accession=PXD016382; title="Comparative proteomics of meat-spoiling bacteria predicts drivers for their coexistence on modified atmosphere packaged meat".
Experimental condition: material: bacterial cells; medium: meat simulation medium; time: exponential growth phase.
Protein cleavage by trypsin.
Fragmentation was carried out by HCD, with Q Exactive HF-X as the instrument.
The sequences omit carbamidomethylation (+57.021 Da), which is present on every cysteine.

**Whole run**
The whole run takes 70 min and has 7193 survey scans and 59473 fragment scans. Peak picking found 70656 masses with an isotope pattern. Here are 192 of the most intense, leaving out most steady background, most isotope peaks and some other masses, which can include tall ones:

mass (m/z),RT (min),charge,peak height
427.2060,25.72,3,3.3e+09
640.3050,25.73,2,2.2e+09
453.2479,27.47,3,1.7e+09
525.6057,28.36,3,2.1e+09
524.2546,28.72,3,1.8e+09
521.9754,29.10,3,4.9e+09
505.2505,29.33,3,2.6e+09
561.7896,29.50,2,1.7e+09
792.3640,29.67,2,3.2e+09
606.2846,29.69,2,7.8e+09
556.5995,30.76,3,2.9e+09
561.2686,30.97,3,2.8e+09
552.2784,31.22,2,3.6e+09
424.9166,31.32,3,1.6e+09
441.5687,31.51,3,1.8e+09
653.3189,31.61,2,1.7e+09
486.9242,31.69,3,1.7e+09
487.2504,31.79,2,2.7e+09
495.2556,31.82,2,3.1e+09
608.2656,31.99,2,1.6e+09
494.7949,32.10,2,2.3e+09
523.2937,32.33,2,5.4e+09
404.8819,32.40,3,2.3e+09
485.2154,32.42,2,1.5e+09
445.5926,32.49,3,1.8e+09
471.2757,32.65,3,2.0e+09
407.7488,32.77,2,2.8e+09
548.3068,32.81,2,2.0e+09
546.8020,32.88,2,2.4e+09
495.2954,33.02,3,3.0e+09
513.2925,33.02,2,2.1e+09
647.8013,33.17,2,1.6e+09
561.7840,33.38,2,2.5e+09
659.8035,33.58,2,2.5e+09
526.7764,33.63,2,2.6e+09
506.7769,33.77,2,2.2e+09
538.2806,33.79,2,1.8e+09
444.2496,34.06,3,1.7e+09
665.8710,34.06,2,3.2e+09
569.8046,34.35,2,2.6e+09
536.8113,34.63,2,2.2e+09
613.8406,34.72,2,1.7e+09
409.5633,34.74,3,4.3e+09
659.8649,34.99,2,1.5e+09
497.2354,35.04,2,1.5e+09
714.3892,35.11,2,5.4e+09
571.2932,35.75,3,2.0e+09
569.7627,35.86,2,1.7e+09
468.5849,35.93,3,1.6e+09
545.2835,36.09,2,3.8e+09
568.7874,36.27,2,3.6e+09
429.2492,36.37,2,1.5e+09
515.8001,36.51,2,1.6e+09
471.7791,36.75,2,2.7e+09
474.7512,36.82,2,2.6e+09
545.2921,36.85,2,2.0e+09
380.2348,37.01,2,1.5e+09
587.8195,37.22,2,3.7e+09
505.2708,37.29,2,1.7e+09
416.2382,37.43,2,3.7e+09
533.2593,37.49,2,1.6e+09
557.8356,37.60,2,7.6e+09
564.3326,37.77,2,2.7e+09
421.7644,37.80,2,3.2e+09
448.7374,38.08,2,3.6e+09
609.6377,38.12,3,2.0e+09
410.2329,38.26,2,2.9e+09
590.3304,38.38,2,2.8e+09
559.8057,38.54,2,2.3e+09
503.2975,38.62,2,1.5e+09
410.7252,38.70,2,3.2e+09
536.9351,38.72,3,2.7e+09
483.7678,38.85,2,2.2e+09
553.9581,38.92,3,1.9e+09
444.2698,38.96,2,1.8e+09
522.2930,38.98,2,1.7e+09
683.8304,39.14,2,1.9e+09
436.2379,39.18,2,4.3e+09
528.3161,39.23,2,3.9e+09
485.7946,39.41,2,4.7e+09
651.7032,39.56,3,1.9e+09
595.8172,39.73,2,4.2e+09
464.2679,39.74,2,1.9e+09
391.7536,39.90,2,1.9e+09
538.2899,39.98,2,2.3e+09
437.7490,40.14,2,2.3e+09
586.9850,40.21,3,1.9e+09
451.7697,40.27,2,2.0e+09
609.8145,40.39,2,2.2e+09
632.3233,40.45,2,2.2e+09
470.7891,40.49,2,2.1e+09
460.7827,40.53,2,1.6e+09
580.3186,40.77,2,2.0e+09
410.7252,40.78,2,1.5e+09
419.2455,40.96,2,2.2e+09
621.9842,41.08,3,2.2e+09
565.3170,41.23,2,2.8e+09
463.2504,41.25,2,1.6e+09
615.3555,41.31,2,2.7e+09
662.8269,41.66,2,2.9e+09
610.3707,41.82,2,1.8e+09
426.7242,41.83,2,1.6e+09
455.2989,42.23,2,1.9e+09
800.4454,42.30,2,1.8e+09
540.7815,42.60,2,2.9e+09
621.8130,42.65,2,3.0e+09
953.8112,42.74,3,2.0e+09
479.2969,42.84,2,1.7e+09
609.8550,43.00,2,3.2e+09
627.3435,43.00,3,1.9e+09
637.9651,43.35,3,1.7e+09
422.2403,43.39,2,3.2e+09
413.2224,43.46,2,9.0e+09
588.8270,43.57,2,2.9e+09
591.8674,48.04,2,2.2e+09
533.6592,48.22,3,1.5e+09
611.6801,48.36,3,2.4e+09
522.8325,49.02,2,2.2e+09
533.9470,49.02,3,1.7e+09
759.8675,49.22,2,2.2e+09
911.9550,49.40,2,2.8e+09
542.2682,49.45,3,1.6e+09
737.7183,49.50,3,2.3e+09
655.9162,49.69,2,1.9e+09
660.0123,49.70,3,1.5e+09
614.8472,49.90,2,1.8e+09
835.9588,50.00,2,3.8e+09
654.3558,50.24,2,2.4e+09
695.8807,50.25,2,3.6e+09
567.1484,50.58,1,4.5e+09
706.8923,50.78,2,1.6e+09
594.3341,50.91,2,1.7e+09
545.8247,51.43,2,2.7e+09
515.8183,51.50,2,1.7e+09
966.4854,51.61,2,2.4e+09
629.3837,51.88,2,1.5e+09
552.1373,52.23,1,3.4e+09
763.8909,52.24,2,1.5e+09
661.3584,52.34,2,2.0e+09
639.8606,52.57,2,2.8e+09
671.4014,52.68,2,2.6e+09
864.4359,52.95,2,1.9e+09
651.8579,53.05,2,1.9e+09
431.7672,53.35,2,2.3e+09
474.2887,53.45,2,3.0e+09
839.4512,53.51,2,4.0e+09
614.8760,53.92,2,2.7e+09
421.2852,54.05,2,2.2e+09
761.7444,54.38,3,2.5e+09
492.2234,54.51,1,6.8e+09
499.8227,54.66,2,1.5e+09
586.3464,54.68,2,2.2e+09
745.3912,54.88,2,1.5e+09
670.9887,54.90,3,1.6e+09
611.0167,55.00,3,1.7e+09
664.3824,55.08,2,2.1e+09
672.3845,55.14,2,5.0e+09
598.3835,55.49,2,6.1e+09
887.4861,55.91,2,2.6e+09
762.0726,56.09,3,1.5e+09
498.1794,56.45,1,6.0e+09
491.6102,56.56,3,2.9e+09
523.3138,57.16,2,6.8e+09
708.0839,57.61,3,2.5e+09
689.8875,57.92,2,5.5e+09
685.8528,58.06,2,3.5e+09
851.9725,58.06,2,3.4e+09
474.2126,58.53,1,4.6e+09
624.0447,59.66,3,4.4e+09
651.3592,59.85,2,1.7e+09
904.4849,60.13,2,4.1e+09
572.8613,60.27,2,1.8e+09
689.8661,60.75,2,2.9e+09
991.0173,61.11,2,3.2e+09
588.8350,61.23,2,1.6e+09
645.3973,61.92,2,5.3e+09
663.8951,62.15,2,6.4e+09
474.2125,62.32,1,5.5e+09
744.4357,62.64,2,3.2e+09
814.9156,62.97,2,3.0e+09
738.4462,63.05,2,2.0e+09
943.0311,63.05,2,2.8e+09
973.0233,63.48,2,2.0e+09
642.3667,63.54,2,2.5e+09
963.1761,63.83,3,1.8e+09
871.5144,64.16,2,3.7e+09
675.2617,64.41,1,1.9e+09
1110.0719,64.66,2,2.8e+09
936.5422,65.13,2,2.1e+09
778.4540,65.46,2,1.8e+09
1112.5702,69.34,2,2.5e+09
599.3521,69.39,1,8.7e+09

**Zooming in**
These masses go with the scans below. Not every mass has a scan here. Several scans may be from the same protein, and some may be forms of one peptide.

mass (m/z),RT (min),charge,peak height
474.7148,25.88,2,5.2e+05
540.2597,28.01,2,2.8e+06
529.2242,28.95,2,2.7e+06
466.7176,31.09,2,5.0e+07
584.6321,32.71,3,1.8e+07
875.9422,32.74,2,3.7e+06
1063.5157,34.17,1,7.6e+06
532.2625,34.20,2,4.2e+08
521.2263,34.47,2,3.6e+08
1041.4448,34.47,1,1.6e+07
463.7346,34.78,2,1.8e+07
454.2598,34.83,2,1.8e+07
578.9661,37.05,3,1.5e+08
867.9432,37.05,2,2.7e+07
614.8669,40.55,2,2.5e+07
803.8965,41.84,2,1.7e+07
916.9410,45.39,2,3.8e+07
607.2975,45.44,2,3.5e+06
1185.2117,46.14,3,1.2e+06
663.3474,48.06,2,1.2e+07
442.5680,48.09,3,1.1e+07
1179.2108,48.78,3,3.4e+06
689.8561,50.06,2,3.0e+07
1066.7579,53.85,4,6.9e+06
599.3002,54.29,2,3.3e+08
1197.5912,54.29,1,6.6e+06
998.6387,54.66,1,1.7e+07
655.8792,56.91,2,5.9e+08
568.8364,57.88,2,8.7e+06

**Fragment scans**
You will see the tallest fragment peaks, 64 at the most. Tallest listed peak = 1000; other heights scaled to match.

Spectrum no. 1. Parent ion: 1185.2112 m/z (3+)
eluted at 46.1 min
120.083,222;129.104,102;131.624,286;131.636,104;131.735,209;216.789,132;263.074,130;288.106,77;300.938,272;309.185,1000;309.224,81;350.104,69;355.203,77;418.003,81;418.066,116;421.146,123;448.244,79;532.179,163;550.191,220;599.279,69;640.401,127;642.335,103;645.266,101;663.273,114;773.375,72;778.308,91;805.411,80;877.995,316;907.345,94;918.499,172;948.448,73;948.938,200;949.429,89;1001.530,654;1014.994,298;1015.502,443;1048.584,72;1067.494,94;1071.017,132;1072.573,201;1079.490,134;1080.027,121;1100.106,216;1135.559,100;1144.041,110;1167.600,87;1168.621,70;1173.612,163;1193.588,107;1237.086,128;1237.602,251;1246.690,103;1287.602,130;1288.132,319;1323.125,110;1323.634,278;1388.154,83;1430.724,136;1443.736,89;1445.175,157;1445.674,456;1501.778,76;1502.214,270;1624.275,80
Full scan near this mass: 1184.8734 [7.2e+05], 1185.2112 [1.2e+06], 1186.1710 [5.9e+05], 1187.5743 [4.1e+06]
Matched peaks: 448.244 y4 | 805.411 y7 +DEL | 1001.530 y9 +PV | 1072.573 y10 +A | 1173.612 y11 +T | 1430.724 y13 +QE | 1014.994 y18++ | 1144.041 y20++ +EE | 1193.588 y21++ +V | 1237.086 y22++ +S | 1287.602 y23++ +T | 1323.125 y24++ +A | 1445.175 y26++ +DE | 421.146 b4 | 550.191 b5 +E | 663.273 b6 +I | 778.308 b7 +D | 907.345 b8 +E | 129.104 y1-H2O | 1071.017 y19-NH3++ | 288.106 b3-H2O | 532.179 b5-H2O | 645.266 b6-H2O | 350.104 internal-SM[+15.9949]D | 355.203 internal-PEK | 1015.502 y18++ iso1 | 1323.634 y24++ iso1 | 1445.674 y26++ iso1
Match: ASM[+15.9949]DEIDEATSVEEPEKDEQETAPVDELTEAK picked at isotope +2
Posterior probability: 0.90

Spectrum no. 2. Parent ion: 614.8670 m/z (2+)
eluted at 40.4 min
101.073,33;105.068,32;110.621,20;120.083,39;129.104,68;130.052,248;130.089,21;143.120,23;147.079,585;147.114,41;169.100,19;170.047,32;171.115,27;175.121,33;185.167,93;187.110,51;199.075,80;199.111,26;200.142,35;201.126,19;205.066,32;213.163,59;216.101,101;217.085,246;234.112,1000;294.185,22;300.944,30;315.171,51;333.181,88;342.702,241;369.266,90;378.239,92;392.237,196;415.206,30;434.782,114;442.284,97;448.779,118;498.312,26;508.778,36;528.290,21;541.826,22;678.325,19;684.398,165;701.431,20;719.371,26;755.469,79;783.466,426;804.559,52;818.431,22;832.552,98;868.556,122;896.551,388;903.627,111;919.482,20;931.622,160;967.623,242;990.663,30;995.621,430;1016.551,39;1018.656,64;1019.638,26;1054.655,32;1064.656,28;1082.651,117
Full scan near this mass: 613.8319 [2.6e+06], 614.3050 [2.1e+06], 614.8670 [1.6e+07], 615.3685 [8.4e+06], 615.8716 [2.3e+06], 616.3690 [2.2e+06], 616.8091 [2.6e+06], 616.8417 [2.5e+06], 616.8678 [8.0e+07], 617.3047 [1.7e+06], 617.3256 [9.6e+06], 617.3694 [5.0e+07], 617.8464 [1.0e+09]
Matched peaks: 147.079 y1 +Q | 234.112 y2 +S | 333.181 y3 +V | 213.163 b2 +VL | 369.266 b3 +R | 684.398 b6 +PAM[+15.9949] | 342.702 b6++ | 783.466 b7 +V | 392.237 b7++ | 896.551 b8 +I | 448.779 b8++ | 995.621 b9 +V | 498.312 b9++ | 1082.651 b10 +S | 541.826 b10++ | 130.052 y1-NH3 | 216.101 y2-H2O | 217.085 y2-NH3 | 315.171 y3-H2O | 832.552 b8-CH4SO | 931.622 b9-CH4SO | 1018.656 b10-CH4SO | 185.167 a2 | 755.469 a7 | 868.556 a8 | 967.623 a9 | 1054.655 a10 | 169.100 internal-PA | 187.110 internal-VS | 415.206 internal-PAM[+15.9949]V | 528.290 internal-PAM[+15.9949]VI | 101.073 imm(Q)
Match: VLRPAM[+15.9949]VIVSQ
Posterior probability: 0.99

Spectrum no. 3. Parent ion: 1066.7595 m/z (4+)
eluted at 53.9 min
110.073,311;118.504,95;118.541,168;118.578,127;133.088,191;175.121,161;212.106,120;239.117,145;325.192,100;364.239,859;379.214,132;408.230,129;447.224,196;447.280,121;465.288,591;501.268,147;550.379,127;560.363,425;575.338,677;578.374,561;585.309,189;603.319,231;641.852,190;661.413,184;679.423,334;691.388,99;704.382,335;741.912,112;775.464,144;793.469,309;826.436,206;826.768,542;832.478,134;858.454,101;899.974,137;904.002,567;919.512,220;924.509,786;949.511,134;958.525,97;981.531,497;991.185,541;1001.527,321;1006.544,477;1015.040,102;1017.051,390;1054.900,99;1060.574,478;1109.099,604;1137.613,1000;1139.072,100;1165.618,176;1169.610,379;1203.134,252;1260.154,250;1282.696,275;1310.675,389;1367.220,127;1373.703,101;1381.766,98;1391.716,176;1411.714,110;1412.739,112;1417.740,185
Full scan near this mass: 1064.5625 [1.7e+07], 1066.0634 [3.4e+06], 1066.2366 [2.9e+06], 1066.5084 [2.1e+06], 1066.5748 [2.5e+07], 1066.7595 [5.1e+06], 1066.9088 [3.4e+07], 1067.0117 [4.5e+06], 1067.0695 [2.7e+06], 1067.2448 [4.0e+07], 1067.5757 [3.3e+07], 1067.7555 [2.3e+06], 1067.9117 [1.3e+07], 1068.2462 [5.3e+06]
Matched peaks: 1001.527 y9 | 501.268 y9++
Match: LDEEIKASMDEIDEATSVEEPEKDEQETAPVDELTEAK picked at isotope +1
Posterior probability: 0.20
Other contenders: MFTDASETEDYAVRAGSTGGVYM[+15.9949]VPAFVGLGAPHWDTDAR [0.10]
The fragments do not clearly separate these candidates.

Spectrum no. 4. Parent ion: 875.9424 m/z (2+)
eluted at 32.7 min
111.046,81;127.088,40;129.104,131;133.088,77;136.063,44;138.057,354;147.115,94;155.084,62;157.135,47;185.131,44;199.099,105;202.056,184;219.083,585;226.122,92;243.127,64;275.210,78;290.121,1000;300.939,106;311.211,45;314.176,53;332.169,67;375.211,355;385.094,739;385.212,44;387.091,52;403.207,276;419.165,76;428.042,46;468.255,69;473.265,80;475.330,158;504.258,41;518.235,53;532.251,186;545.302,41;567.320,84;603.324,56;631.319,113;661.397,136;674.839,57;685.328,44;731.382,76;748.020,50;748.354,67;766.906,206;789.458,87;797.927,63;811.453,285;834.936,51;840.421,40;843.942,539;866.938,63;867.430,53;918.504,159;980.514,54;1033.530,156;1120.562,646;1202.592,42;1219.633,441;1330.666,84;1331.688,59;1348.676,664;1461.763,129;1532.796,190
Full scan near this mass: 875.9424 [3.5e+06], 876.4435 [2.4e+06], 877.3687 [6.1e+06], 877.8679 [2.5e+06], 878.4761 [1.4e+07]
Matched peaks: 147.115 y1 +K | 275.210 y2 +K | 475.330 y4 +SL | 661.397 y6 +GE | 789.458 y7 +Q | 918.504 y8 +E | 1033.530 y9 +D | 1120.562 y10 +S | 1219.633 y11 +V | 1348.676 y12 +E | 674.839 y12++ | 1461.763 y13 +I | 731.382 y13++ | 1532.796 y14 +A | 766.906 y14++ | 840.421 y15++ +M[+15.9949] | 219.083 b2 +AM[+15.9949] | 290.121 b3 +A | 403.207 b4 +I | 532.251 b5 +E | 631.319 b6 +V | 129.104 y1-H2O | 1330.666 y12-H2O | 155.084 b2-CH4SO | 226.122 b3-CH4SO | 468.255 b5-CH4SO | 567.320 b6-CH4SO | 375.211 a4 | 504.258 a5 | 603.324 a6 | 843.942 parent-CH4SO++ | 866.938 parent-H2O++ | 867.430 parent-NH3++ | 157.135 internal-AI-CO | 185.131 internal-AI | 314.176 internal-AIE | 332.169 internal-M[+15.9949]AI
Match: AM[+15.9949]AIEVSDEQGESLKK
Posterior probability: 0.99

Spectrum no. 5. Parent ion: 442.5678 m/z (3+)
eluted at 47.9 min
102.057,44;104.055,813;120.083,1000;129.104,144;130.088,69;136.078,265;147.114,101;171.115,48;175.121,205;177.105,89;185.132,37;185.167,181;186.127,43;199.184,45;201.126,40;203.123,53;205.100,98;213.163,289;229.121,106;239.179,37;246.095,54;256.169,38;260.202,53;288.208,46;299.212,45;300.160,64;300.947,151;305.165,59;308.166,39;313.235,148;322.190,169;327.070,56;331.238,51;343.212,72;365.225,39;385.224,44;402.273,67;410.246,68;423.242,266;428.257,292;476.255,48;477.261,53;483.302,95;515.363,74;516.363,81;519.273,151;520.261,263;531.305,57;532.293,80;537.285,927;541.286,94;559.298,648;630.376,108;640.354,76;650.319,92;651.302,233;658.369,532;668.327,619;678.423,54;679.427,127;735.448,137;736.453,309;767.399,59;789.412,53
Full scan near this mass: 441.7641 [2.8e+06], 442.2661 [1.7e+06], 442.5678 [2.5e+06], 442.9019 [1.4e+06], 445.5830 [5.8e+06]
Matched peaks: 175.121 y1 +R | 322.190 y2 +F | 423.242 y3 +T | 537.285 y4 +N | 668.327 y5 +M | 767.399 y6 +V | 186.127 b2 +KG | 299.212 b3 +L | 428.257 b4 +E | 559.298 b5 +M | 658.369 b6 +V | 789.412 b7 +M | 305.165 y2-NH3 | 519.273 y4-H2O | 520.261 y4-NH3 | 650.319 y5-H2O | 651.302 y5-NH3 | 410.246 b4-H2O | 541.286 b5-H2O | 640.354 b6-H2O | 531.305 a5 | 630.376 a6 | 171.115 internal-GL | 246.095 internal-MN | 300.160 internal-GLE | 102.057 imm(E) | 104.055 imm(M) | 120.083 imm(F)
Match: KGLEMVMNTFR
Posterior probability: 0.99

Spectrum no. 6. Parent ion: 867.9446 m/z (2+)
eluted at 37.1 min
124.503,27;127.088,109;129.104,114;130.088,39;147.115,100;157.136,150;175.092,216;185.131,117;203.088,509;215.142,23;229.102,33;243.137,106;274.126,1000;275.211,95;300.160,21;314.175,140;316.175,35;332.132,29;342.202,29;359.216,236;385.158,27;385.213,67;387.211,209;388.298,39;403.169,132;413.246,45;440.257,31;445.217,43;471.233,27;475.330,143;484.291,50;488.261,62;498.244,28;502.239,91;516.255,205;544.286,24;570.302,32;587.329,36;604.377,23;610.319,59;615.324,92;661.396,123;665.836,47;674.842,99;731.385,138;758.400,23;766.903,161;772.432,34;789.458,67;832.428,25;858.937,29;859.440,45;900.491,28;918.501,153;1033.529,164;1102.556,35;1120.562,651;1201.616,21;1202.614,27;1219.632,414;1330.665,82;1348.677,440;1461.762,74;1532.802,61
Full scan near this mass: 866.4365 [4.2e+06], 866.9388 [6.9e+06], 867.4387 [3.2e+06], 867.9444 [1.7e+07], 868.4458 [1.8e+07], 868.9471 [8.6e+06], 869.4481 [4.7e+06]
Against scan 4, this peptide measures about 16.00 Da lighter. Shared peaks include scan 4's y10, y11, y12, y12++, y13, y13++, y14 and y14++. Moved by the same mass: scan 4's b2 to 203.088, b3 to 274.126, b4 to 387.211, b5 to 516.255, b6 to 615.324.
Matched peaks: 147.115 y1 +K | 275.211 y2 +K | 388.298 y3 +L | 475.330 y4 +S | 604.377 y5 +E | 661.396 y6 +G | 789.458 y7 +Q | 918.501 y8 +E | 1033.529 y9 +D | 1120.562 y10 +S | 1219.632 y11 +V | 610.319 y11++ | 1348.677 y12 +E | 674.842 y12++ | 1461.762 y13 +I | 731.385 y13++ | 1532.802 y14 +A | 766.903 y14++ | 832.428 y15++ +M | 203.088 b2 +AM | 274.126 b3 +A | 387.211 b4 +I | 516.255 b5 +E | 615.324 b6 +V | 129.104 y1-H2O | 130.088 y1-NH3 | 772.432 y7-NH3 | 900.491 y8-H2O | 1102.556 y10-H2O | 1201.616 y11-H2O | 1202.614 y11-NH3 | 1330.665 y12-H2O | 665.836 y12-H2O++ | 498.244 b5-H2O | 175.092 a2 | 359.216 a4 | 488.261 a5 | 587.329 a6 | 858.937 parent-H2O++ | 157.136 internal-AI-CO | 185.131 internal-AI | 215.142 internal-IE-CO | 243.137 internal-IE | 314.175 internal-AIE | 316.175 internal-MAI | 413.246 internal-AIEV | 445.217 internal-MAIE | 859.440 parent-H2O++ iso1
Match: AMAIEVSDEQGESLKK
Posterior probability: 0.99

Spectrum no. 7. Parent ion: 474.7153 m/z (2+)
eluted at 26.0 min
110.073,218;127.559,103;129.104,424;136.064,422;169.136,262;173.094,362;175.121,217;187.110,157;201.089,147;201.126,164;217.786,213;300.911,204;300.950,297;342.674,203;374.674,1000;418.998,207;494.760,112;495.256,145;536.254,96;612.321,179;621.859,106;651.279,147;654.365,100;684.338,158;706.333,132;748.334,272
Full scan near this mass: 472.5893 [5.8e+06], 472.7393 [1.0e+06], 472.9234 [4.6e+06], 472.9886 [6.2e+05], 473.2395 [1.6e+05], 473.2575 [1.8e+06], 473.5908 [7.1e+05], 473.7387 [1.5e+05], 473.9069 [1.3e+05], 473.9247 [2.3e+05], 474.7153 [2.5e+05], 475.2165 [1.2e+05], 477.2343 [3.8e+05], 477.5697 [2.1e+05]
Matched peaks: 175.121 y1 +R | 536.254 y4 +VM[+15.9949]D | 651.279 y5 +D | 748.334 y6 +P | 374.674 y6++ | 201.089 b2 +AE | 684.338 y6-CH4SO | 342.674 y6-CH4SO++ | 173.094 a2
Match: AEPDVM[+15.9949]DR
Posterior probability: 0.98

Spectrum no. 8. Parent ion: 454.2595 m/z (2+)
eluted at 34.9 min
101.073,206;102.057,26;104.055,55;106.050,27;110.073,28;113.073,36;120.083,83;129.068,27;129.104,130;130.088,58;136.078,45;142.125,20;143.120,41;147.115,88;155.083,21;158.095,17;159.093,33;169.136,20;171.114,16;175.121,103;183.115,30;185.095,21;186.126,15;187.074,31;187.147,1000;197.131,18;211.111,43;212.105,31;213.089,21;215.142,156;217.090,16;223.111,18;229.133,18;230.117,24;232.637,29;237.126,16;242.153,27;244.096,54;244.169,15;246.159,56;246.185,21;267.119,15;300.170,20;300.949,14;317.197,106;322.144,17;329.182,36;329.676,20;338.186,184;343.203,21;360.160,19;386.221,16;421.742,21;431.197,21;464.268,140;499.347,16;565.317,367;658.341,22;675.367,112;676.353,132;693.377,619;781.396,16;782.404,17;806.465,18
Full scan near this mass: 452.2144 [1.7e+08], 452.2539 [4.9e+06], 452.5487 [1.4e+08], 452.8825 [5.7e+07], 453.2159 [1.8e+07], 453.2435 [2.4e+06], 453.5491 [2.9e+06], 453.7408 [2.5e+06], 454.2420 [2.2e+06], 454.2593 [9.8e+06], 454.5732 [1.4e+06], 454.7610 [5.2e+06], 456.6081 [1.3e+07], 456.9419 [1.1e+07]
Matched peaks: 175.121 y1 +R | 246.159 y2 +A | 317.197 y3 +A | 464.268 y4 +F | 232.637 y4++ | 565.317 y5 +T | 693.377 y6 +Q | 806.465 y7 +L | 215.142 b2 +TL | 343.203 b3 +Q | 158.095 y1-NH3 | 229.133 y2-NH3 | 300.170 y3-NH3 | 675.367 y6-H2O | 676.353 y6-NH3 | 338.186 y6-H2O++ | 197.131 b2-H2O | 187.147 a2 | 212.105 internal-QT-H2O | 230.117 internal-QT | 242.153 internal-LQ | 101.073 imm(Q) | 120.083 imm(F)
Match: TLQTFAAR
Posterior probability: 0.99

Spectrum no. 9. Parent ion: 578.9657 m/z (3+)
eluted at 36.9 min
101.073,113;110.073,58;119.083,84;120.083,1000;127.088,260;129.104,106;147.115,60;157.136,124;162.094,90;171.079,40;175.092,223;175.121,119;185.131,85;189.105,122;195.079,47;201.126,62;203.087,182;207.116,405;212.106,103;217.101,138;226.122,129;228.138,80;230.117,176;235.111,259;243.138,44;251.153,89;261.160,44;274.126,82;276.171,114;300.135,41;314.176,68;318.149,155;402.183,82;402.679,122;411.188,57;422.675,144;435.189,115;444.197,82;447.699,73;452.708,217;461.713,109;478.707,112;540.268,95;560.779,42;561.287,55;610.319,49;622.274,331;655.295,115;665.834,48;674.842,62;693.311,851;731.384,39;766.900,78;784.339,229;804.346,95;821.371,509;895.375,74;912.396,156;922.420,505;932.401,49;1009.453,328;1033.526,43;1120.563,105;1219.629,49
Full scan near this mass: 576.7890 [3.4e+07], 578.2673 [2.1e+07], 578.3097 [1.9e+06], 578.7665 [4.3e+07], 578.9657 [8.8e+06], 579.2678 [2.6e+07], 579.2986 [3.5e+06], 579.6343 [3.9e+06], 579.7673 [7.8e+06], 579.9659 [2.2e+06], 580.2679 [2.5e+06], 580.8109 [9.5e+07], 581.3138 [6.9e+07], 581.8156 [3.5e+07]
Same neutral mass as scan 6, at another charge and at about the same time. The peaks in common include scan 6's y1, y9, y10, y11, y11++, y12++, y13++ and y14++.
Matched peaks: 147.115 y1 +K | 1033.526 y9 | 1120.563 y10 +S | 560.779 y10++ | 1219.629 y11 +V | 610.319 y11++ | 674.842 y12++ +E | 731.384 y13++ +I | 766.900 y14++ +A | 203.087 b2 +AM | 274.126 b3 +A | 129.104 y1-H2O | 665.834 y12-H2O++ | 175.092 a2 | 101.073 imm(Q)
Match: AMAIEVSDEQGESLKK
Posterior probability: 0.90

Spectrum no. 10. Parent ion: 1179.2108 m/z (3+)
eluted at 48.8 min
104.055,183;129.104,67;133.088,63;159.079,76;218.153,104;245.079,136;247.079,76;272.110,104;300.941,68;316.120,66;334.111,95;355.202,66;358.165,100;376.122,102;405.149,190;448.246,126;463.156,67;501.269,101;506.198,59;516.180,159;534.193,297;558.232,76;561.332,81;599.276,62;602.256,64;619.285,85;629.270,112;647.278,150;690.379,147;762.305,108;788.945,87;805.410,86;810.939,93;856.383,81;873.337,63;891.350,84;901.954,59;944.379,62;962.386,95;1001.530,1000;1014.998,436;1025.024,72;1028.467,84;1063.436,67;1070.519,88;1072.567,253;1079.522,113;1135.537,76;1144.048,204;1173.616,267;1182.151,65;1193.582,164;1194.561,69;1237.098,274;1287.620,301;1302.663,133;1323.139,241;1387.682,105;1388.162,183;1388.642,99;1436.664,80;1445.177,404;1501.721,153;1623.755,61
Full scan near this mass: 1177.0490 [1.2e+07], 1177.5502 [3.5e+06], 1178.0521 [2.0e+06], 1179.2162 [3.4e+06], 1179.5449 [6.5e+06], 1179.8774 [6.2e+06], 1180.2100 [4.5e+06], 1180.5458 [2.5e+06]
Matched peaks: 218.153 y2 +AK | 448.246 y4 +TE | 561.332 y5 +L | 690.379 y6 +E | 805.410 y7 +D | 1001.530 y9 +PV | 501.269 y9++ | 1072.567 y10 +A | 1173.616 y11 +T | 1302.663 y12 +E | 901.954 y16++ | 1014.998 y18++ +PE | 1079.522 y19++ +E | 1144.048 y20++ +E | 1193.582 y21++ +V | 1237.098 y22++ +S | 1287.620 y23++ +T | 1323.139 y24++ +A | 1445.177 y26++ +DE | 1501.721 y27++ +I | 1623.755 y29++ +DE | 159.079 b2 +AS | 405.149 b4 +MD | 534.193 b5 +E | 647.278 b6 +I | 762.305 b7 +D | 891.350 b8 +E | 962.386 b9 +A | 1063.436 b10 +T | 129.104 y1-H2O | 1070.519 y19-H2O++ | 1135.537 y20-NH3++ | 1436.664 y26-NH3++ | 272.110 b3-H2O | 516.180 b5-H2O | 629.270 b6-H2O | 873.337 b8-H2O | 944.379 b9-H2O | 506.198 a5 | 619.285 a6 | 245.079 internal-DE | 247.079 internal-MD | 316.120 internal-DEA | 334.111 internal-SMD | 355.202 internal-PEK | 358.165 internal-DEI | 376.122 internal-MDE | 463.156 internal-SMDE | 599.276 internal-PEKDE | 104.055 imm(M)
Match: ASMDEIDEATSVEEPEKDEQETAPVDELTEAK
Posterior probability: 0.99

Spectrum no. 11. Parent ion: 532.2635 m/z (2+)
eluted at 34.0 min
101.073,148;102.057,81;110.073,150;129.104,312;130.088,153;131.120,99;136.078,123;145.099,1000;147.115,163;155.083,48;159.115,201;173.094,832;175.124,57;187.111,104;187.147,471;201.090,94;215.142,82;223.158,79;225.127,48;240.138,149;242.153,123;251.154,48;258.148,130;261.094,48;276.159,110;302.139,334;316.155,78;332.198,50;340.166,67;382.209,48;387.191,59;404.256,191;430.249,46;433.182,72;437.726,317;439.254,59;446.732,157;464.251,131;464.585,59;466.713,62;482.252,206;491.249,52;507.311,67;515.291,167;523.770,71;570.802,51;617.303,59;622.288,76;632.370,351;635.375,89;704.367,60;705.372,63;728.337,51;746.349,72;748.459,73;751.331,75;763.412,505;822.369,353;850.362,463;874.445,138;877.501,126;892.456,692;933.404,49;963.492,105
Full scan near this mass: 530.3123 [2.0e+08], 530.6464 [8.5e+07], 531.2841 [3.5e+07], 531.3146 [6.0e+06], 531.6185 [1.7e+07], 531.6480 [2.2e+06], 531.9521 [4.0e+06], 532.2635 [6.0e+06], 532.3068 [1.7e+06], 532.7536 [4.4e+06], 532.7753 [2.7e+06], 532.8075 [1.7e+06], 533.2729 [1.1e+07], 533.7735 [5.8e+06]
Matched peaks: 491.249 y4 | 622.288 y5 +M | 751.331 y6 +E | 822.369 y7 +A | 242.153 b2 +IQ | 933.404 y8-NH3 | 466.713 y8-H2O++ | 225.127 b2-NH3 | 101.073 imm(Q) | 102.057 imm(E)
Match: IQAEMANMR
Posterior probability: 0.90

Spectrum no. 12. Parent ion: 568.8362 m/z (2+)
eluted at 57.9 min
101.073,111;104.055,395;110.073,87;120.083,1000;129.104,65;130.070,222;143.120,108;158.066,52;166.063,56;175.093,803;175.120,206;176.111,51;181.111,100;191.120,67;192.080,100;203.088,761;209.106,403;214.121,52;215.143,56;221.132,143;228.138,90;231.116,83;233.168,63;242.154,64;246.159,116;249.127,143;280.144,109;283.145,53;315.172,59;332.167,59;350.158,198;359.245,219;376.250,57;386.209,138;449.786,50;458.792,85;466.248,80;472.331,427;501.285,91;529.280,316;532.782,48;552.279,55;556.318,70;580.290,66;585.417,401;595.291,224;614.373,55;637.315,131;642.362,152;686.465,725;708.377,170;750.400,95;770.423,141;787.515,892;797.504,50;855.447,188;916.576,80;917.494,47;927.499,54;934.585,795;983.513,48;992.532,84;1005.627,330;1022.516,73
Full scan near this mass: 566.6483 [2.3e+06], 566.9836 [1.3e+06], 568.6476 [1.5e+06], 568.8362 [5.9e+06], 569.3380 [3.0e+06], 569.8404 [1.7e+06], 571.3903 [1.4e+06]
Matched peaks: 175.120 y1 +R | 246.159 y2 +A | 359.245 y3 +L | 472.331 y4 +I | 585.417 y5 +L | 686.465 y6 +T | 787.515 y7 +T | 934.585 y8 +F | 1005.627 y9 +A | 203.088 b2 +MA | 350.158 b3 +F | 916.576 y8-H2O | 458.792 y8-H2O++ | 175.093 a2 | 215.143 internal-TL | 221.132 internal-FT-CO | 231.116 internal-FT-H2O | 249.127 internal-FT | 104.055 imm(M) | 120.083 imm(F)
Match: MAFTTLILAR
Posterior probability: 0.99

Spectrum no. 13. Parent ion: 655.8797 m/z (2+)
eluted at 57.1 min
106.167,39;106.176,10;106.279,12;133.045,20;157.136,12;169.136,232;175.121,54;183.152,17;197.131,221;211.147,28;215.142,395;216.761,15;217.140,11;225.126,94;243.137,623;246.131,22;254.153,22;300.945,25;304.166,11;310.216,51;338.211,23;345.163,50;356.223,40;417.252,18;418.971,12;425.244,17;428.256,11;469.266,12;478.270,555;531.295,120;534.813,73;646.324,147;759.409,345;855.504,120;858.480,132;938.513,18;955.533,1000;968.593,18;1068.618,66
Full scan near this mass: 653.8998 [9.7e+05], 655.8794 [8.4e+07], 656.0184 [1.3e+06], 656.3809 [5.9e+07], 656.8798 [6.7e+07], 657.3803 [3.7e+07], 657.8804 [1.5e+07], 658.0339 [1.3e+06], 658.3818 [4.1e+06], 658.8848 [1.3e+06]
Matched peaks: 175.121 y1 +R | 304.166 y2 +E | 417.252 y3 +L | 531.295 y4 +N | 646.324 y5 +D | 759.409 y6 +I | 858.480 y7 +V | 955.533 y8 +P | 478.270 y8++ | 1068.618 y9 +L | 534.813 y9++ | 243.137 b2 +EL | 356.223 b3 +L | 938.513 y8-NH3 | 469.266 y8-H2O++ | 225.126 b2-H2O | 338.211 b3-H2O | 215.142 a2 | 169.136 internal-PV-CO | 183.152 internal-LP-CO | 197.131 internal-PV | 211.147 internal-LP | 310.216 internal-LPV | 425.244 internal-PVID
Match: ELLPVIDNLER
Posterior probability: 0.99

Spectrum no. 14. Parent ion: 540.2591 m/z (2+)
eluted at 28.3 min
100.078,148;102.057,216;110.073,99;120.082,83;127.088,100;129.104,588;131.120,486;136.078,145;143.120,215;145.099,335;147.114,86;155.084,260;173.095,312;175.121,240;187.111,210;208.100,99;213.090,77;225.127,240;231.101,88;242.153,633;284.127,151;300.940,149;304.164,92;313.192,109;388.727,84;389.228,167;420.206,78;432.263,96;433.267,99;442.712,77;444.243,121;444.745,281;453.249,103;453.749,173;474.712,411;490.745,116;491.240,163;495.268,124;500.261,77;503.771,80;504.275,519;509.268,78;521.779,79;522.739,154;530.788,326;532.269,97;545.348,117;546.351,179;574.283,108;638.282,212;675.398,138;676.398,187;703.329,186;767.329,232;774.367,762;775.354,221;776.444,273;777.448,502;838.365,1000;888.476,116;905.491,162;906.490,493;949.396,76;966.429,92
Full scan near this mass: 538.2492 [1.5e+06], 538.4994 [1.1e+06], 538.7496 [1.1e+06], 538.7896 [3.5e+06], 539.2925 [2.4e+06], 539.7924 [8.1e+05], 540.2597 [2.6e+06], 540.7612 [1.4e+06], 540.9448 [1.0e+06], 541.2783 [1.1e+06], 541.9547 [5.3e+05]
Against scan 11, the neutral mass is about 15.99 Da heavier. The peaks in common include scan 11's b2 and y4. Moved by the same mass: scan 11's y5 to 638.282, y6 to 767.329, y7 to 838.365.
Matched peaks: 175.121 y1 +R | 420.206 y3 +NM | 491.240 y4 +A | 638.282 y5 +M[+15.9949] | 767.329 y6 +E | 838.365 y7 +A | 966.429 y8 +Q | 242.153 b2 +IQ | 313.192 b3 +A | 574.283 y5-CH4SO | 703.329 y6-CH4SO | 774.367 y7-CH4SO | 949.396 y8-NH3 | 474.712 y8-H2O++ | 225.127 b2-NH3 | 102.057 imm(E)
Match: IQAEM[+15.9949]ANMR
Posterior probability: 0.99

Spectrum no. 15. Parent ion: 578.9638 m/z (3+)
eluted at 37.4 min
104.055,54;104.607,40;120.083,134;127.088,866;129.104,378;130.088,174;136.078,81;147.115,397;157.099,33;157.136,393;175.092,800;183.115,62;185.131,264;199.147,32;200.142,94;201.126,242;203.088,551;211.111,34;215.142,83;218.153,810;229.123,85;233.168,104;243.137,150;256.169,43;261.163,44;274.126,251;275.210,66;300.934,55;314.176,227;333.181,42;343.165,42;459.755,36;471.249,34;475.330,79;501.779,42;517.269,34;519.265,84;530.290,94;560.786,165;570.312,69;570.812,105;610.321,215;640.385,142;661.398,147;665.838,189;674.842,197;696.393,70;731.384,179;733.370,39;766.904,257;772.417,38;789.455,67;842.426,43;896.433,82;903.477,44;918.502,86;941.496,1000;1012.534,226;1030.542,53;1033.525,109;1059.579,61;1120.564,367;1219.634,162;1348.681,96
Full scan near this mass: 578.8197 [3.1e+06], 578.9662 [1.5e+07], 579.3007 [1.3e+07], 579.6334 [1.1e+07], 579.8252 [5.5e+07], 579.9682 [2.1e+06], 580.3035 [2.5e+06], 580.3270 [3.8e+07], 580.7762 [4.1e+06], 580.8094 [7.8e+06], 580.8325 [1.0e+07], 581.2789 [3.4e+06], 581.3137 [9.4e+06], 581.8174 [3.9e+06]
The same neutral mass as scan 6, at another charge and at about the same time. The peaks in common include scan 6's y9, y10, y11, y11++, y12, y12++, y13++ and y14++.
Matched peaks: 147.115 y1 +K | 275.210 y2 +K | 475.330 y4 +SL | 661.398 y6 +GE | 789.455 y7 +Q | 918.502 y8 +E | 459.755 y8++ | 1033.525 y9 +D | 517.269 y9++ | 1120.564 y10 +S | 560.786 y10++ | 1219.634 y11 +V | 610.321 y11++ | 1348.681 y12 +E | 674.842 y12++ | 731.384 y13++ +I | 766.904 y14++ +A | 203.088 b2 +AM | 274.126 b3 +A | 129.104 y1-H2O | 130.088 y1-NH3 | 665.838 y12-H2O++ | 175.092 a2 | 157.136 internal-AI-CO | 183.115 internal-SL-H2O | 185.131 internal-AI | 201.126 internal-SL | 211.111 internal-EV-H2O | 215.142 internal-IE-CO | 229.123 internal-EV | 243.137 internal-IE | 314.176 internal-AIE | 104.055 imm(M)
Match: AMAIEVSDEQGESLKK
Posterior probability: 0.99
Probably co-isolated: VGVIRDWDAK (2+), giving 157.099 b2 | 218.153 y2 | 256.169 b3 | 333.181 y3 | 519.265 y4 | 640.385 b6 | 903.477 y7 | 941.496 b8 | 1012.534 b9 | 1059.579 y9

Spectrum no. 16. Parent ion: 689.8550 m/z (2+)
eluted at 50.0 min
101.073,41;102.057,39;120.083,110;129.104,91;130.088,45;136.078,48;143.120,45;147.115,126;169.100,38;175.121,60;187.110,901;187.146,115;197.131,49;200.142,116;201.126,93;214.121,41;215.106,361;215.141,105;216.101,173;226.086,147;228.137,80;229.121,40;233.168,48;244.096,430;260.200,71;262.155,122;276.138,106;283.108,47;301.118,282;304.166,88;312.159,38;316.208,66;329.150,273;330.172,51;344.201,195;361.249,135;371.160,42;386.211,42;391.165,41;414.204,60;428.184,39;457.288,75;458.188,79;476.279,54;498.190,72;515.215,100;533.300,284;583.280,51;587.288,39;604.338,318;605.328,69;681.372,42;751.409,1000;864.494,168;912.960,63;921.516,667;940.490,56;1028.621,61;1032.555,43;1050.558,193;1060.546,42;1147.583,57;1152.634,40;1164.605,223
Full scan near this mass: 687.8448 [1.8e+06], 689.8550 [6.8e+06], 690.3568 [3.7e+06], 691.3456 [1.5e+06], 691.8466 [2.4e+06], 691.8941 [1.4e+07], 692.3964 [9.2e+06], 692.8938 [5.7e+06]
Matched peaks: 147.115 y1 +K | 260.200 y2 +L | 361.249 y3 +T | 476.279 y4 +D | 533.300 y5 +G | 604.338 y6 +A | 751.409 y7 +F | 864.494 y8 +I | 921.516 y9 +G | 1050.558 y10 +E | 1164.605 y11 +N | 215.106 b2 +DV | 329.150 b3 +N | 515.215 b5 +EG | 129.104 y1-H2O | 130.088 y1-NH3 | 1032.555 y10-H2O | 1147.583 y11-NH3 | 498.190 b5-NH3 | 187.110 a2 | 187.146 internal-TL-CO | 197.131 internal-TL-H2O | 214.121 internal-VN | 215.141 internal-TL | 216.101 internal-NE-CO | 226.086 internal-NE-H2O | 244.096 internal-NE | 276.138 internal-FAG | 283.108 internal-NEG-H2O | 301.118 internal-NEG | 312.159 internal-DTL-H2O | 330.172 internal-DTL | 391.165 internal-FAGD | 414.204 internal-NEGI | 102.057 imm(E) | 120.083 imm(F)
Match: DVNEGIFAGDTLK
Posterior probability: 0.99

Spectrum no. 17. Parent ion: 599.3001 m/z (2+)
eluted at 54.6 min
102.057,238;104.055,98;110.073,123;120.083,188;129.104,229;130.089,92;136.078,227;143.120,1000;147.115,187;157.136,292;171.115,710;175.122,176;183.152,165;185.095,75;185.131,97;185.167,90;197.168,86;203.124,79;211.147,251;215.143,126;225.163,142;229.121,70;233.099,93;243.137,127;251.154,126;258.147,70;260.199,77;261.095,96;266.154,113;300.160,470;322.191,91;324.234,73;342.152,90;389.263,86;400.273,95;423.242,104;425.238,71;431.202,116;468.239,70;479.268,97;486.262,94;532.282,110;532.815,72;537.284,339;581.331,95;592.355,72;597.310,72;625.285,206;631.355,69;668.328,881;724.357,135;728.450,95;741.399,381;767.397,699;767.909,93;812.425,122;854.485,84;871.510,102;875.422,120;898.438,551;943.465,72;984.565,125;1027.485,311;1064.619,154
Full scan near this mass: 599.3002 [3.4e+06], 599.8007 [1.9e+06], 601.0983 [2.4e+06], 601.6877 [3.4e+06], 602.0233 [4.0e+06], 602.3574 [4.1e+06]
Against scan 5, the neutral mass is about 128.10 Da lighter. The peaks in common include scan 5's y1, y2, y3, y4, y5 and y6. Moved by the same mass: scan 5's b3 to 171.115 (b2 here), b4 to 300.160 (b3 here), b5 to 431.202 (b4 here).
Matched peaks: 175.122 y1 +R | 322.191 y2 +F | 423.242 y3 +T | 537.284 y4 +N | 668.328 y5 +M | 767.397 y6 +V | 898.438 y7 +M | 1027.485 y8 +E | 171.115 b2 +GL | 300.160 b3 +E | 431.202 b4 +M | 143.120 a2 | 215.143 internal-LE-CO | 233.099 internal-EM-CO | 243.137 internal-LE | 261.095 internal-EM | 102.057 imm(E) | 104.055 imm(M) | 120.083 imm(F)
Match: GLEMVMNTFR
Posterior probability: 0.99

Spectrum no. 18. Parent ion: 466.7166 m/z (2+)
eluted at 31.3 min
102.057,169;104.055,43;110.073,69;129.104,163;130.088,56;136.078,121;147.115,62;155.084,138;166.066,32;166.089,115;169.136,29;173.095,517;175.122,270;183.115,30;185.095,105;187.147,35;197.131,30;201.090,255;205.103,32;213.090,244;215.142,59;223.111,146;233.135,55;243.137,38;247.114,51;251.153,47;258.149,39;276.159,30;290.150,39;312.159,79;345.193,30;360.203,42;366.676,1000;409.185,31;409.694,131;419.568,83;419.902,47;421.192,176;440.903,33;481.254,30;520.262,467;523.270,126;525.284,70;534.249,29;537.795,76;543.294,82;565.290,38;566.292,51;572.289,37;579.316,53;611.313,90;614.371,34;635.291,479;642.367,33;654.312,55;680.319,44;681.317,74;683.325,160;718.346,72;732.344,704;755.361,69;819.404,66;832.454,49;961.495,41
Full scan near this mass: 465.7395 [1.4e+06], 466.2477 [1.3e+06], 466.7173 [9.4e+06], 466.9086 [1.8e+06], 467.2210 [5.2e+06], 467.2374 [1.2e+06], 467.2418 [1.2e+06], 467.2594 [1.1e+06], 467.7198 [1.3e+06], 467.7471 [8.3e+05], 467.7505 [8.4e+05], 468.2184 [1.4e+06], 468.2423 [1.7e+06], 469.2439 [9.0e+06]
Compared with scan 7, this peptide measures about 16.00 Da lighter. Recurring here: scan 7's b2 and y1. Shifted by that mass, divided by the ion's charge: scan 7's y4 to 520.262, y5 to 635.291, y6 to 732.344, y6++ to 366.676.
Matched peaks: 175.122 y1 +R | 290.150 y2 +D | 421.192 y3 +M | 520.262 y4 +V | 635.291 y5 +D | 732.344 y6 +P | 366.676 y6++ | 201.090 b2 +AE | 173.095 a2 | 185.095 internal-PD-CO | 213.090 internal-PD | 312.159 internal-PDV | 102.057 imm(E) | 104.055 imm(M)
Match: AEPDVMDR
Posterior probability: 0.99

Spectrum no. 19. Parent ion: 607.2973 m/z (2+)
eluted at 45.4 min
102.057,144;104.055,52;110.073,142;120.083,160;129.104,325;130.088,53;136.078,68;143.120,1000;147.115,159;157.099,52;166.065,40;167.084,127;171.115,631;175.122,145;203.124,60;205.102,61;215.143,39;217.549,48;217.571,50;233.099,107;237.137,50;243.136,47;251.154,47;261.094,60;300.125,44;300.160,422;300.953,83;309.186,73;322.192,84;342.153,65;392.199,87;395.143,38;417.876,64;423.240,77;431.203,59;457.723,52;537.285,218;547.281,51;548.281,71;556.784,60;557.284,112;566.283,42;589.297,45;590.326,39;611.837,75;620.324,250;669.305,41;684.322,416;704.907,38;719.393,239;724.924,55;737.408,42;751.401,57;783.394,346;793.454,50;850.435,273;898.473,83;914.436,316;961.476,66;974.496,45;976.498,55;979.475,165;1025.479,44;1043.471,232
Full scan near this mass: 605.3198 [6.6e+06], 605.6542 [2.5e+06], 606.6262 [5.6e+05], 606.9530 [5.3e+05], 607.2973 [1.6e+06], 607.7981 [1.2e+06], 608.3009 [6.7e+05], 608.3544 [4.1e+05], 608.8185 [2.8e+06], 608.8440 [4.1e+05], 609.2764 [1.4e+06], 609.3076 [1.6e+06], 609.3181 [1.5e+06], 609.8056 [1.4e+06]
Compared with scan 17, the neutral mass is about 15.99 Da heavier. Recurring here: that scan's b2, b3, b4, y1, y2, y3 and y4. Shifted by that mass: scan 17's y5 to 684.322, y6 to 783.394, y7 to 914.436, y8 to 1043.471.
Matched peaks: 175.122 y1 +R | 322.192 y2 +F | 423.240 y3 +T | 537.285 y4 +N | 684.322 y5 +M[+15.9949] | 783.394 y6 +V | 392.199 y6++ | 914.436 y7 +M | 457.723 y7++ | 1043.471 y8 +E | 171.115 b2 +GL | 300.160 b3 +E | 431.203 b4 +M | 620.324 y5-CH4SO | 719.393 y6-CH4SO | 850.435 y7-CH4SO | 979.475 y8-CH4SO | 143.120 a2 | 215.143 internal-LE-CO | 233.099 internal-EM-CO | 243.136 internal-LE | 261.094 internal-EM | 102.057 imm(E) | 104.055 imm(M) | 120.083 imm(F)
Match: GLEMVM[+15.9949]NTFR
Posterior probability: 0.99

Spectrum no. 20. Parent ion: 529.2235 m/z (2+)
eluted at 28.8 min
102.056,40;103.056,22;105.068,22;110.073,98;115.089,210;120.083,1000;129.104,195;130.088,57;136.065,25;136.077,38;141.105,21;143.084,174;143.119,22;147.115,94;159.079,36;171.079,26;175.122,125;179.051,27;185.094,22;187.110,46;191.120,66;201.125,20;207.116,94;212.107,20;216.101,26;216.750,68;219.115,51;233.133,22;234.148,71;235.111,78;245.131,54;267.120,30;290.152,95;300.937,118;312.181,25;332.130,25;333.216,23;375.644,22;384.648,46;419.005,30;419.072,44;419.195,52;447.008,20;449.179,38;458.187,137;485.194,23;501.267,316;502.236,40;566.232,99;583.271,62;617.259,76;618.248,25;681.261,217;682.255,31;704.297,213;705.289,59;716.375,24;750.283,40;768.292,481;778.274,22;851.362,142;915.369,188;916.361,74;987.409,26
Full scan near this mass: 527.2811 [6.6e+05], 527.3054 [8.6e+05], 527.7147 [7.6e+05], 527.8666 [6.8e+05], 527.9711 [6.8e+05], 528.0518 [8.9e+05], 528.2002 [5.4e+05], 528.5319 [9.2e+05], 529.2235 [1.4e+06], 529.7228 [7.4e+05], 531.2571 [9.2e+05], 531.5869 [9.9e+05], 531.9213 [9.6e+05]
Matched peaks: 175.122 y1 +R | 419.195 y3 +ED | 566.232 y4 +M[+15.9949] | 681.261 y5 +D | 384.648 y6++ +S | 915.369 y7 +F | 458.187 y7++ | 143.084 b2 +AA | 290.152 b3 +F | 768.292 b7 | 502.236 y4-CH4SO | 617.259 y5-CH4SO | 332.130 y5-H2O++ | 704.297 y6-CH4SO | 375.644 y6-H2O++ | 851.362 y7-CH4SO | 449.179 y7-H2O++ | 485.194 y8-NH3++ | 750.283 b7-H2O | 115.089 a2 | 191.120 internal-AF-CO | 207.116 internal-FS-CO | 219.115 internal-AF | 235.111 internal-FS | 102.056 imm(E) | 120.083 imm(F)
Match: AAFSDM[+15.9949]EDR
Posterior probability: 0.99

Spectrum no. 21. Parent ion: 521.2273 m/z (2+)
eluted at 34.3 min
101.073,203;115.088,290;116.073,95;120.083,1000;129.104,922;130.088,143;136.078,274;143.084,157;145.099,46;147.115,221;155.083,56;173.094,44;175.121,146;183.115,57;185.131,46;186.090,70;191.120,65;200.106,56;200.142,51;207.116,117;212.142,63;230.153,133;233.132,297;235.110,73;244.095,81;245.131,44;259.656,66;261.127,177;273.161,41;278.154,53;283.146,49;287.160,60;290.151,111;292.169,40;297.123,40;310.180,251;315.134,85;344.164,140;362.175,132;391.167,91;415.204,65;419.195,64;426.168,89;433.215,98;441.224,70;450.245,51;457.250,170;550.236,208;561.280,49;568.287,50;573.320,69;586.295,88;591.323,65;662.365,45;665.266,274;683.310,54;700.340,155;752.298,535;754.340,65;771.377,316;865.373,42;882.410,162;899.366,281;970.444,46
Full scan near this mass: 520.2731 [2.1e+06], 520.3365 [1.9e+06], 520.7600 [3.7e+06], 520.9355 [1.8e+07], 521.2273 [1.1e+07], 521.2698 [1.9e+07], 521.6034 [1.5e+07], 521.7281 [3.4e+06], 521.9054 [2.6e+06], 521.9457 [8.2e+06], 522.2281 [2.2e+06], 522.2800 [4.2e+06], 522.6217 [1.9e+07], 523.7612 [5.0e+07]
Relative to scan 20, this peptide measures about 15.99 Da lighter. Recurring here: that scan's b2, b3, y1 and y3. Shifted by that mass: scan 20's b7 to 752.298, y4 to 550.236, y5 to 665.266, y7 to 899.366.
Matched peaks: 175.121 y1 +R | 419.195 y3 +ED | 550.236 y4 +M | 665.266 y5 +D | 899.366 y7 +FS | 143.084 b2 +AA | 290.151 b3 +F | 752.298 b7 | 115.088 a2 | 120.083 imm(F)
Match: AAFSDMEDR
Posterior probability: 0.99
Probably co-isolated: TKPYTAQANEFYK (3+), giving 147.115 y1 | 230.153 b2 | 310.180 y2 | 457.250 y3 | 586.295 y4 | 591.323 b5 | 700.340 y5 | 771.377 y6

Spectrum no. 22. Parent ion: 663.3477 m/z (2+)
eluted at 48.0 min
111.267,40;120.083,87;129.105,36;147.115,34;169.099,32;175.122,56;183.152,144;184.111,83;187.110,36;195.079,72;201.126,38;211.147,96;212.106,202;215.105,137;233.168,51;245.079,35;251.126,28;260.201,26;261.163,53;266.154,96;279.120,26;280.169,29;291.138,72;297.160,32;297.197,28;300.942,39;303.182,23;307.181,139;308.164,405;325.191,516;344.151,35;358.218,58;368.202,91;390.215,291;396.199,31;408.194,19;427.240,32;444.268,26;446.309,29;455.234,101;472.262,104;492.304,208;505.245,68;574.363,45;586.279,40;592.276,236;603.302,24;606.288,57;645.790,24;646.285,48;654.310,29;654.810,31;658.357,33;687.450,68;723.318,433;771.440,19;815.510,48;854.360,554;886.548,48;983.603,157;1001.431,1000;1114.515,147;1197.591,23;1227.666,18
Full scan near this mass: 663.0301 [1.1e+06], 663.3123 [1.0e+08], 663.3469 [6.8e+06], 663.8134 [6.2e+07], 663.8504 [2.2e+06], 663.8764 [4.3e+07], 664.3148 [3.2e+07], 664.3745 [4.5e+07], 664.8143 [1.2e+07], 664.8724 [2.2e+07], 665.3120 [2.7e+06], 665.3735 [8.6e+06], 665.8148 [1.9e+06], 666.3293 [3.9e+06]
Matched peaks: 175.122 y1 +R | 1197.591 y10 | 658.357 b6 | 169.099 b2-NH3 | 120.083 imm(F)
Match: KGLEMVMNTFR
Posterior probability: 0.90

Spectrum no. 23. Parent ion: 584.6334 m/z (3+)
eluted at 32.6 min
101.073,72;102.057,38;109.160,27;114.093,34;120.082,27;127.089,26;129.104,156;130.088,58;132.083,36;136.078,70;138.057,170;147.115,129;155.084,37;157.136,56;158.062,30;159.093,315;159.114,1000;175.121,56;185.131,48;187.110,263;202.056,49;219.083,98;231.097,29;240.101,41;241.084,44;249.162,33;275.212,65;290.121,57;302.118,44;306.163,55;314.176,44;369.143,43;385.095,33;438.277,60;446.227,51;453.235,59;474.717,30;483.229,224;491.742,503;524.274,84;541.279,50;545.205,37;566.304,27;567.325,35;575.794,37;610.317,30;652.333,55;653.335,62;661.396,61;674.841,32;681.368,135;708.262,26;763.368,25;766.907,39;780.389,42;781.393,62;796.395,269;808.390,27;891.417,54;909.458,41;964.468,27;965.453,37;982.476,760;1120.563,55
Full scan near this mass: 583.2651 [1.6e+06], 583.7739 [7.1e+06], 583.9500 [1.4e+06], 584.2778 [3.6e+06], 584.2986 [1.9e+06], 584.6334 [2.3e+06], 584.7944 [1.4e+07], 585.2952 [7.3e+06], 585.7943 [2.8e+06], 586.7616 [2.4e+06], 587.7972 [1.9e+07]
Matched peaks: 147.115 y1 +K | 275.212 y2 +K | 661.396 y6 | 1120.563 y10 | 610.317 y11++ +V | 674.841 y12++ +E | 766.907 y14++ +AI | 219.083 b2 +AM[+15.9949] | 290.121 b3 +A | 129.104 y1-H2O | 130.088 y1-NH3 | 155.084 b2-CH4SO | 567.325 b6-CH4SO | 101.073 imm(Q) | 102.057 imm(E)
Match: AM[+15.9949]AIEVSDEQGESLKK picked at isotope +1
Posterior probability: 0.90

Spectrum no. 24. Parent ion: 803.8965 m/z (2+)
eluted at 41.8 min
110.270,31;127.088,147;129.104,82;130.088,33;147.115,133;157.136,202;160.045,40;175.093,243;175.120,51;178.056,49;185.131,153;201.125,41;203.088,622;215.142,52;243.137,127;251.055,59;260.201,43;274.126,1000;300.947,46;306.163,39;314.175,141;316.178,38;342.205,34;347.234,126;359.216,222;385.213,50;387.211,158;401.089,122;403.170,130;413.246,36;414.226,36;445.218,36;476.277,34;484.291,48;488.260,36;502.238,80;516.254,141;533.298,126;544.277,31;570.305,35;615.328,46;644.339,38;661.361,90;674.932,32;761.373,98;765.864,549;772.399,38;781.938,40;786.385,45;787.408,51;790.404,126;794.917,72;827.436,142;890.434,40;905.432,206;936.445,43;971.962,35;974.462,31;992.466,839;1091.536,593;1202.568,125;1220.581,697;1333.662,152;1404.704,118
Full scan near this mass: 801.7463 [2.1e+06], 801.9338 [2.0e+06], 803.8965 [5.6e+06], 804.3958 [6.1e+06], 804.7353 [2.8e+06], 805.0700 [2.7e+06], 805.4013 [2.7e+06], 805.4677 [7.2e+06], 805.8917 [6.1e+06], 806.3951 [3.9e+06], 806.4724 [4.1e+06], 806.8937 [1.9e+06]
Relative to scan 15, the neutral mass is about 128.09 Da lighter. The peaks in common include that scan's b2, b3 and y1. Moved by the same mass: scan 15's y4 to 347.234 (y3 here), y6 to 533.298 (y5 here), y7 to 661.361 (y6 here), y8 to 790.404 (y7 here), y9 to 905.432 (y8 here).
Matched peaks: 147.115 y1 +K | 260.201 y2 +L | 347.234 y3 +S | 476.277 y4 +E | 533.298 y5 +G | 661.361 y6 +Q | 790.404 y7 +E | 905.432 y8 +D | 992.466 y9 +S | 1091.536 y10 +V | 1220.581 y11 +E | 1333.662 y12 +I | 1404.704 y13 +A | 203.088 b2 +AM | 274.126 b3 +A | 387.211 b4 +I | 516.254 b5 +E | 615.328 b6 +V | 129.104 y1-H2O | 130.088 y1-NH3 | 644.339 y6-NH3 | 772.399 y7-H2O | 974.462 y9-H2O | 1202.568 y11-H2O | 175.093 a2 | 359.216 a4 | 488.260 a5 | 157.136 internal-AI-CO | 185.131 internal-AI | 201.125 internal-SL | 215.142 internal-IE-CO | 243.137 internal-IE | 314.175 internal-AIE | 342.205 internal-IEV | 413.246 internal-AIEV | 445.218 internal-MAIE
Match: AMAIEVSDEQGESLK
Posterior probability: 0.99

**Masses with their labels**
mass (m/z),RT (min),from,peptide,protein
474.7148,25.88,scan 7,AEPDVM[+15.9949]DR,Cation-translocating P-type ATPase (A0A2R8A326)
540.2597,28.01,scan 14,IQAEM[+15.9949]ANMR,grpE
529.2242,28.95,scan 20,AAFSDM[+15.9949]EDR,grpE
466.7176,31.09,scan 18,AEPDVMDR,Cation-translocating P-type ATPase (A0A2R8A326)
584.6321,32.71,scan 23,AM[+15.9949]AIEVSDEQGESLKK picked at isotope +1,grpE
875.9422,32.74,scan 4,AM[+15.9949]AIEVSDEQGESLKK,grpE
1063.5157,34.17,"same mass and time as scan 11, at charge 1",IQAEMANMR,grpE
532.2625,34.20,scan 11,IQAEMANMR,grpE
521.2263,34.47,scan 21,AAFSDMEDR,grpE
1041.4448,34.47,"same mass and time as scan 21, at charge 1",AAFSDMEDR,grpE
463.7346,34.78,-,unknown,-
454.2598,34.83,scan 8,TLQTFAAR,Cation-translocating P-type ATPase (A0A2R8A326)
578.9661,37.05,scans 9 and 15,AMAIEVSDEQGESLKK,grpE
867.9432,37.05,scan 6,AMAIEVSDEQGESLKK,grpE
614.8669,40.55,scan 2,VLRPAM[+15.9949]VIVSQ,grpE
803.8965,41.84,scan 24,AMAIEVSDEQGESLK,grpE
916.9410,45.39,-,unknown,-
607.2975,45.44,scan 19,GLEMVM[+15.9949]NTFR,grpE
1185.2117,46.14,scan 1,ASM[+15.9949]DEIDEATSVEEPEKDEQETAPVDELTEAK picked at isotope +2,grpE
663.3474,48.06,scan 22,KGLEMVMNTFR,grpE
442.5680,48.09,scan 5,KGLEMVMNTFR,grpE
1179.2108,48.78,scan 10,ASMDEIDEATSVEEPEKDEQETAPVDELTEAK,grpE
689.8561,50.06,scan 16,DVNEGIFAGDTLK,Cation-translocating P-type ATPase (A0A2R8A326)
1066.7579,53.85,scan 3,LDEEIKASMDEIDEATSVEEPEKDEQETAPVDELTEAK picked at isotope +1 (only a guess),"grpE, if the peptide is right"
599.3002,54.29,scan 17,GLEMVMNTFR,grpE
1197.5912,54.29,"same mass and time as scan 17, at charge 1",GLEMVMNTFR,grpE
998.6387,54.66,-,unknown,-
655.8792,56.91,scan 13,ELLPVIDNLER,grpE
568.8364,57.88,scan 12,MAFTTLILAR,Cation-translocating P-type ATPase (A0A2R8A326)

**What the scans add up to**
- Scans 1, 2, 4, 5, 6, 9, 10, 11, 13, 14, 15, 17, 19, 20, 21, 22, 23 and 24: 9 peptides of Protein GrpE (grpE, A0A5F0MBG9). These scans cover residues 20-60, 64-72, 93-129 and 183-193 of its 193 residues. Scan 3 may belong here too.
- Scans 7, 8, 12, 16 and 18: 4 peptides of Cation-translocating P-type ATPase (MX635_01155, A0A2R8A326). These scans cover residues 730-737, 741-753 and 784-801 of its 877 residues.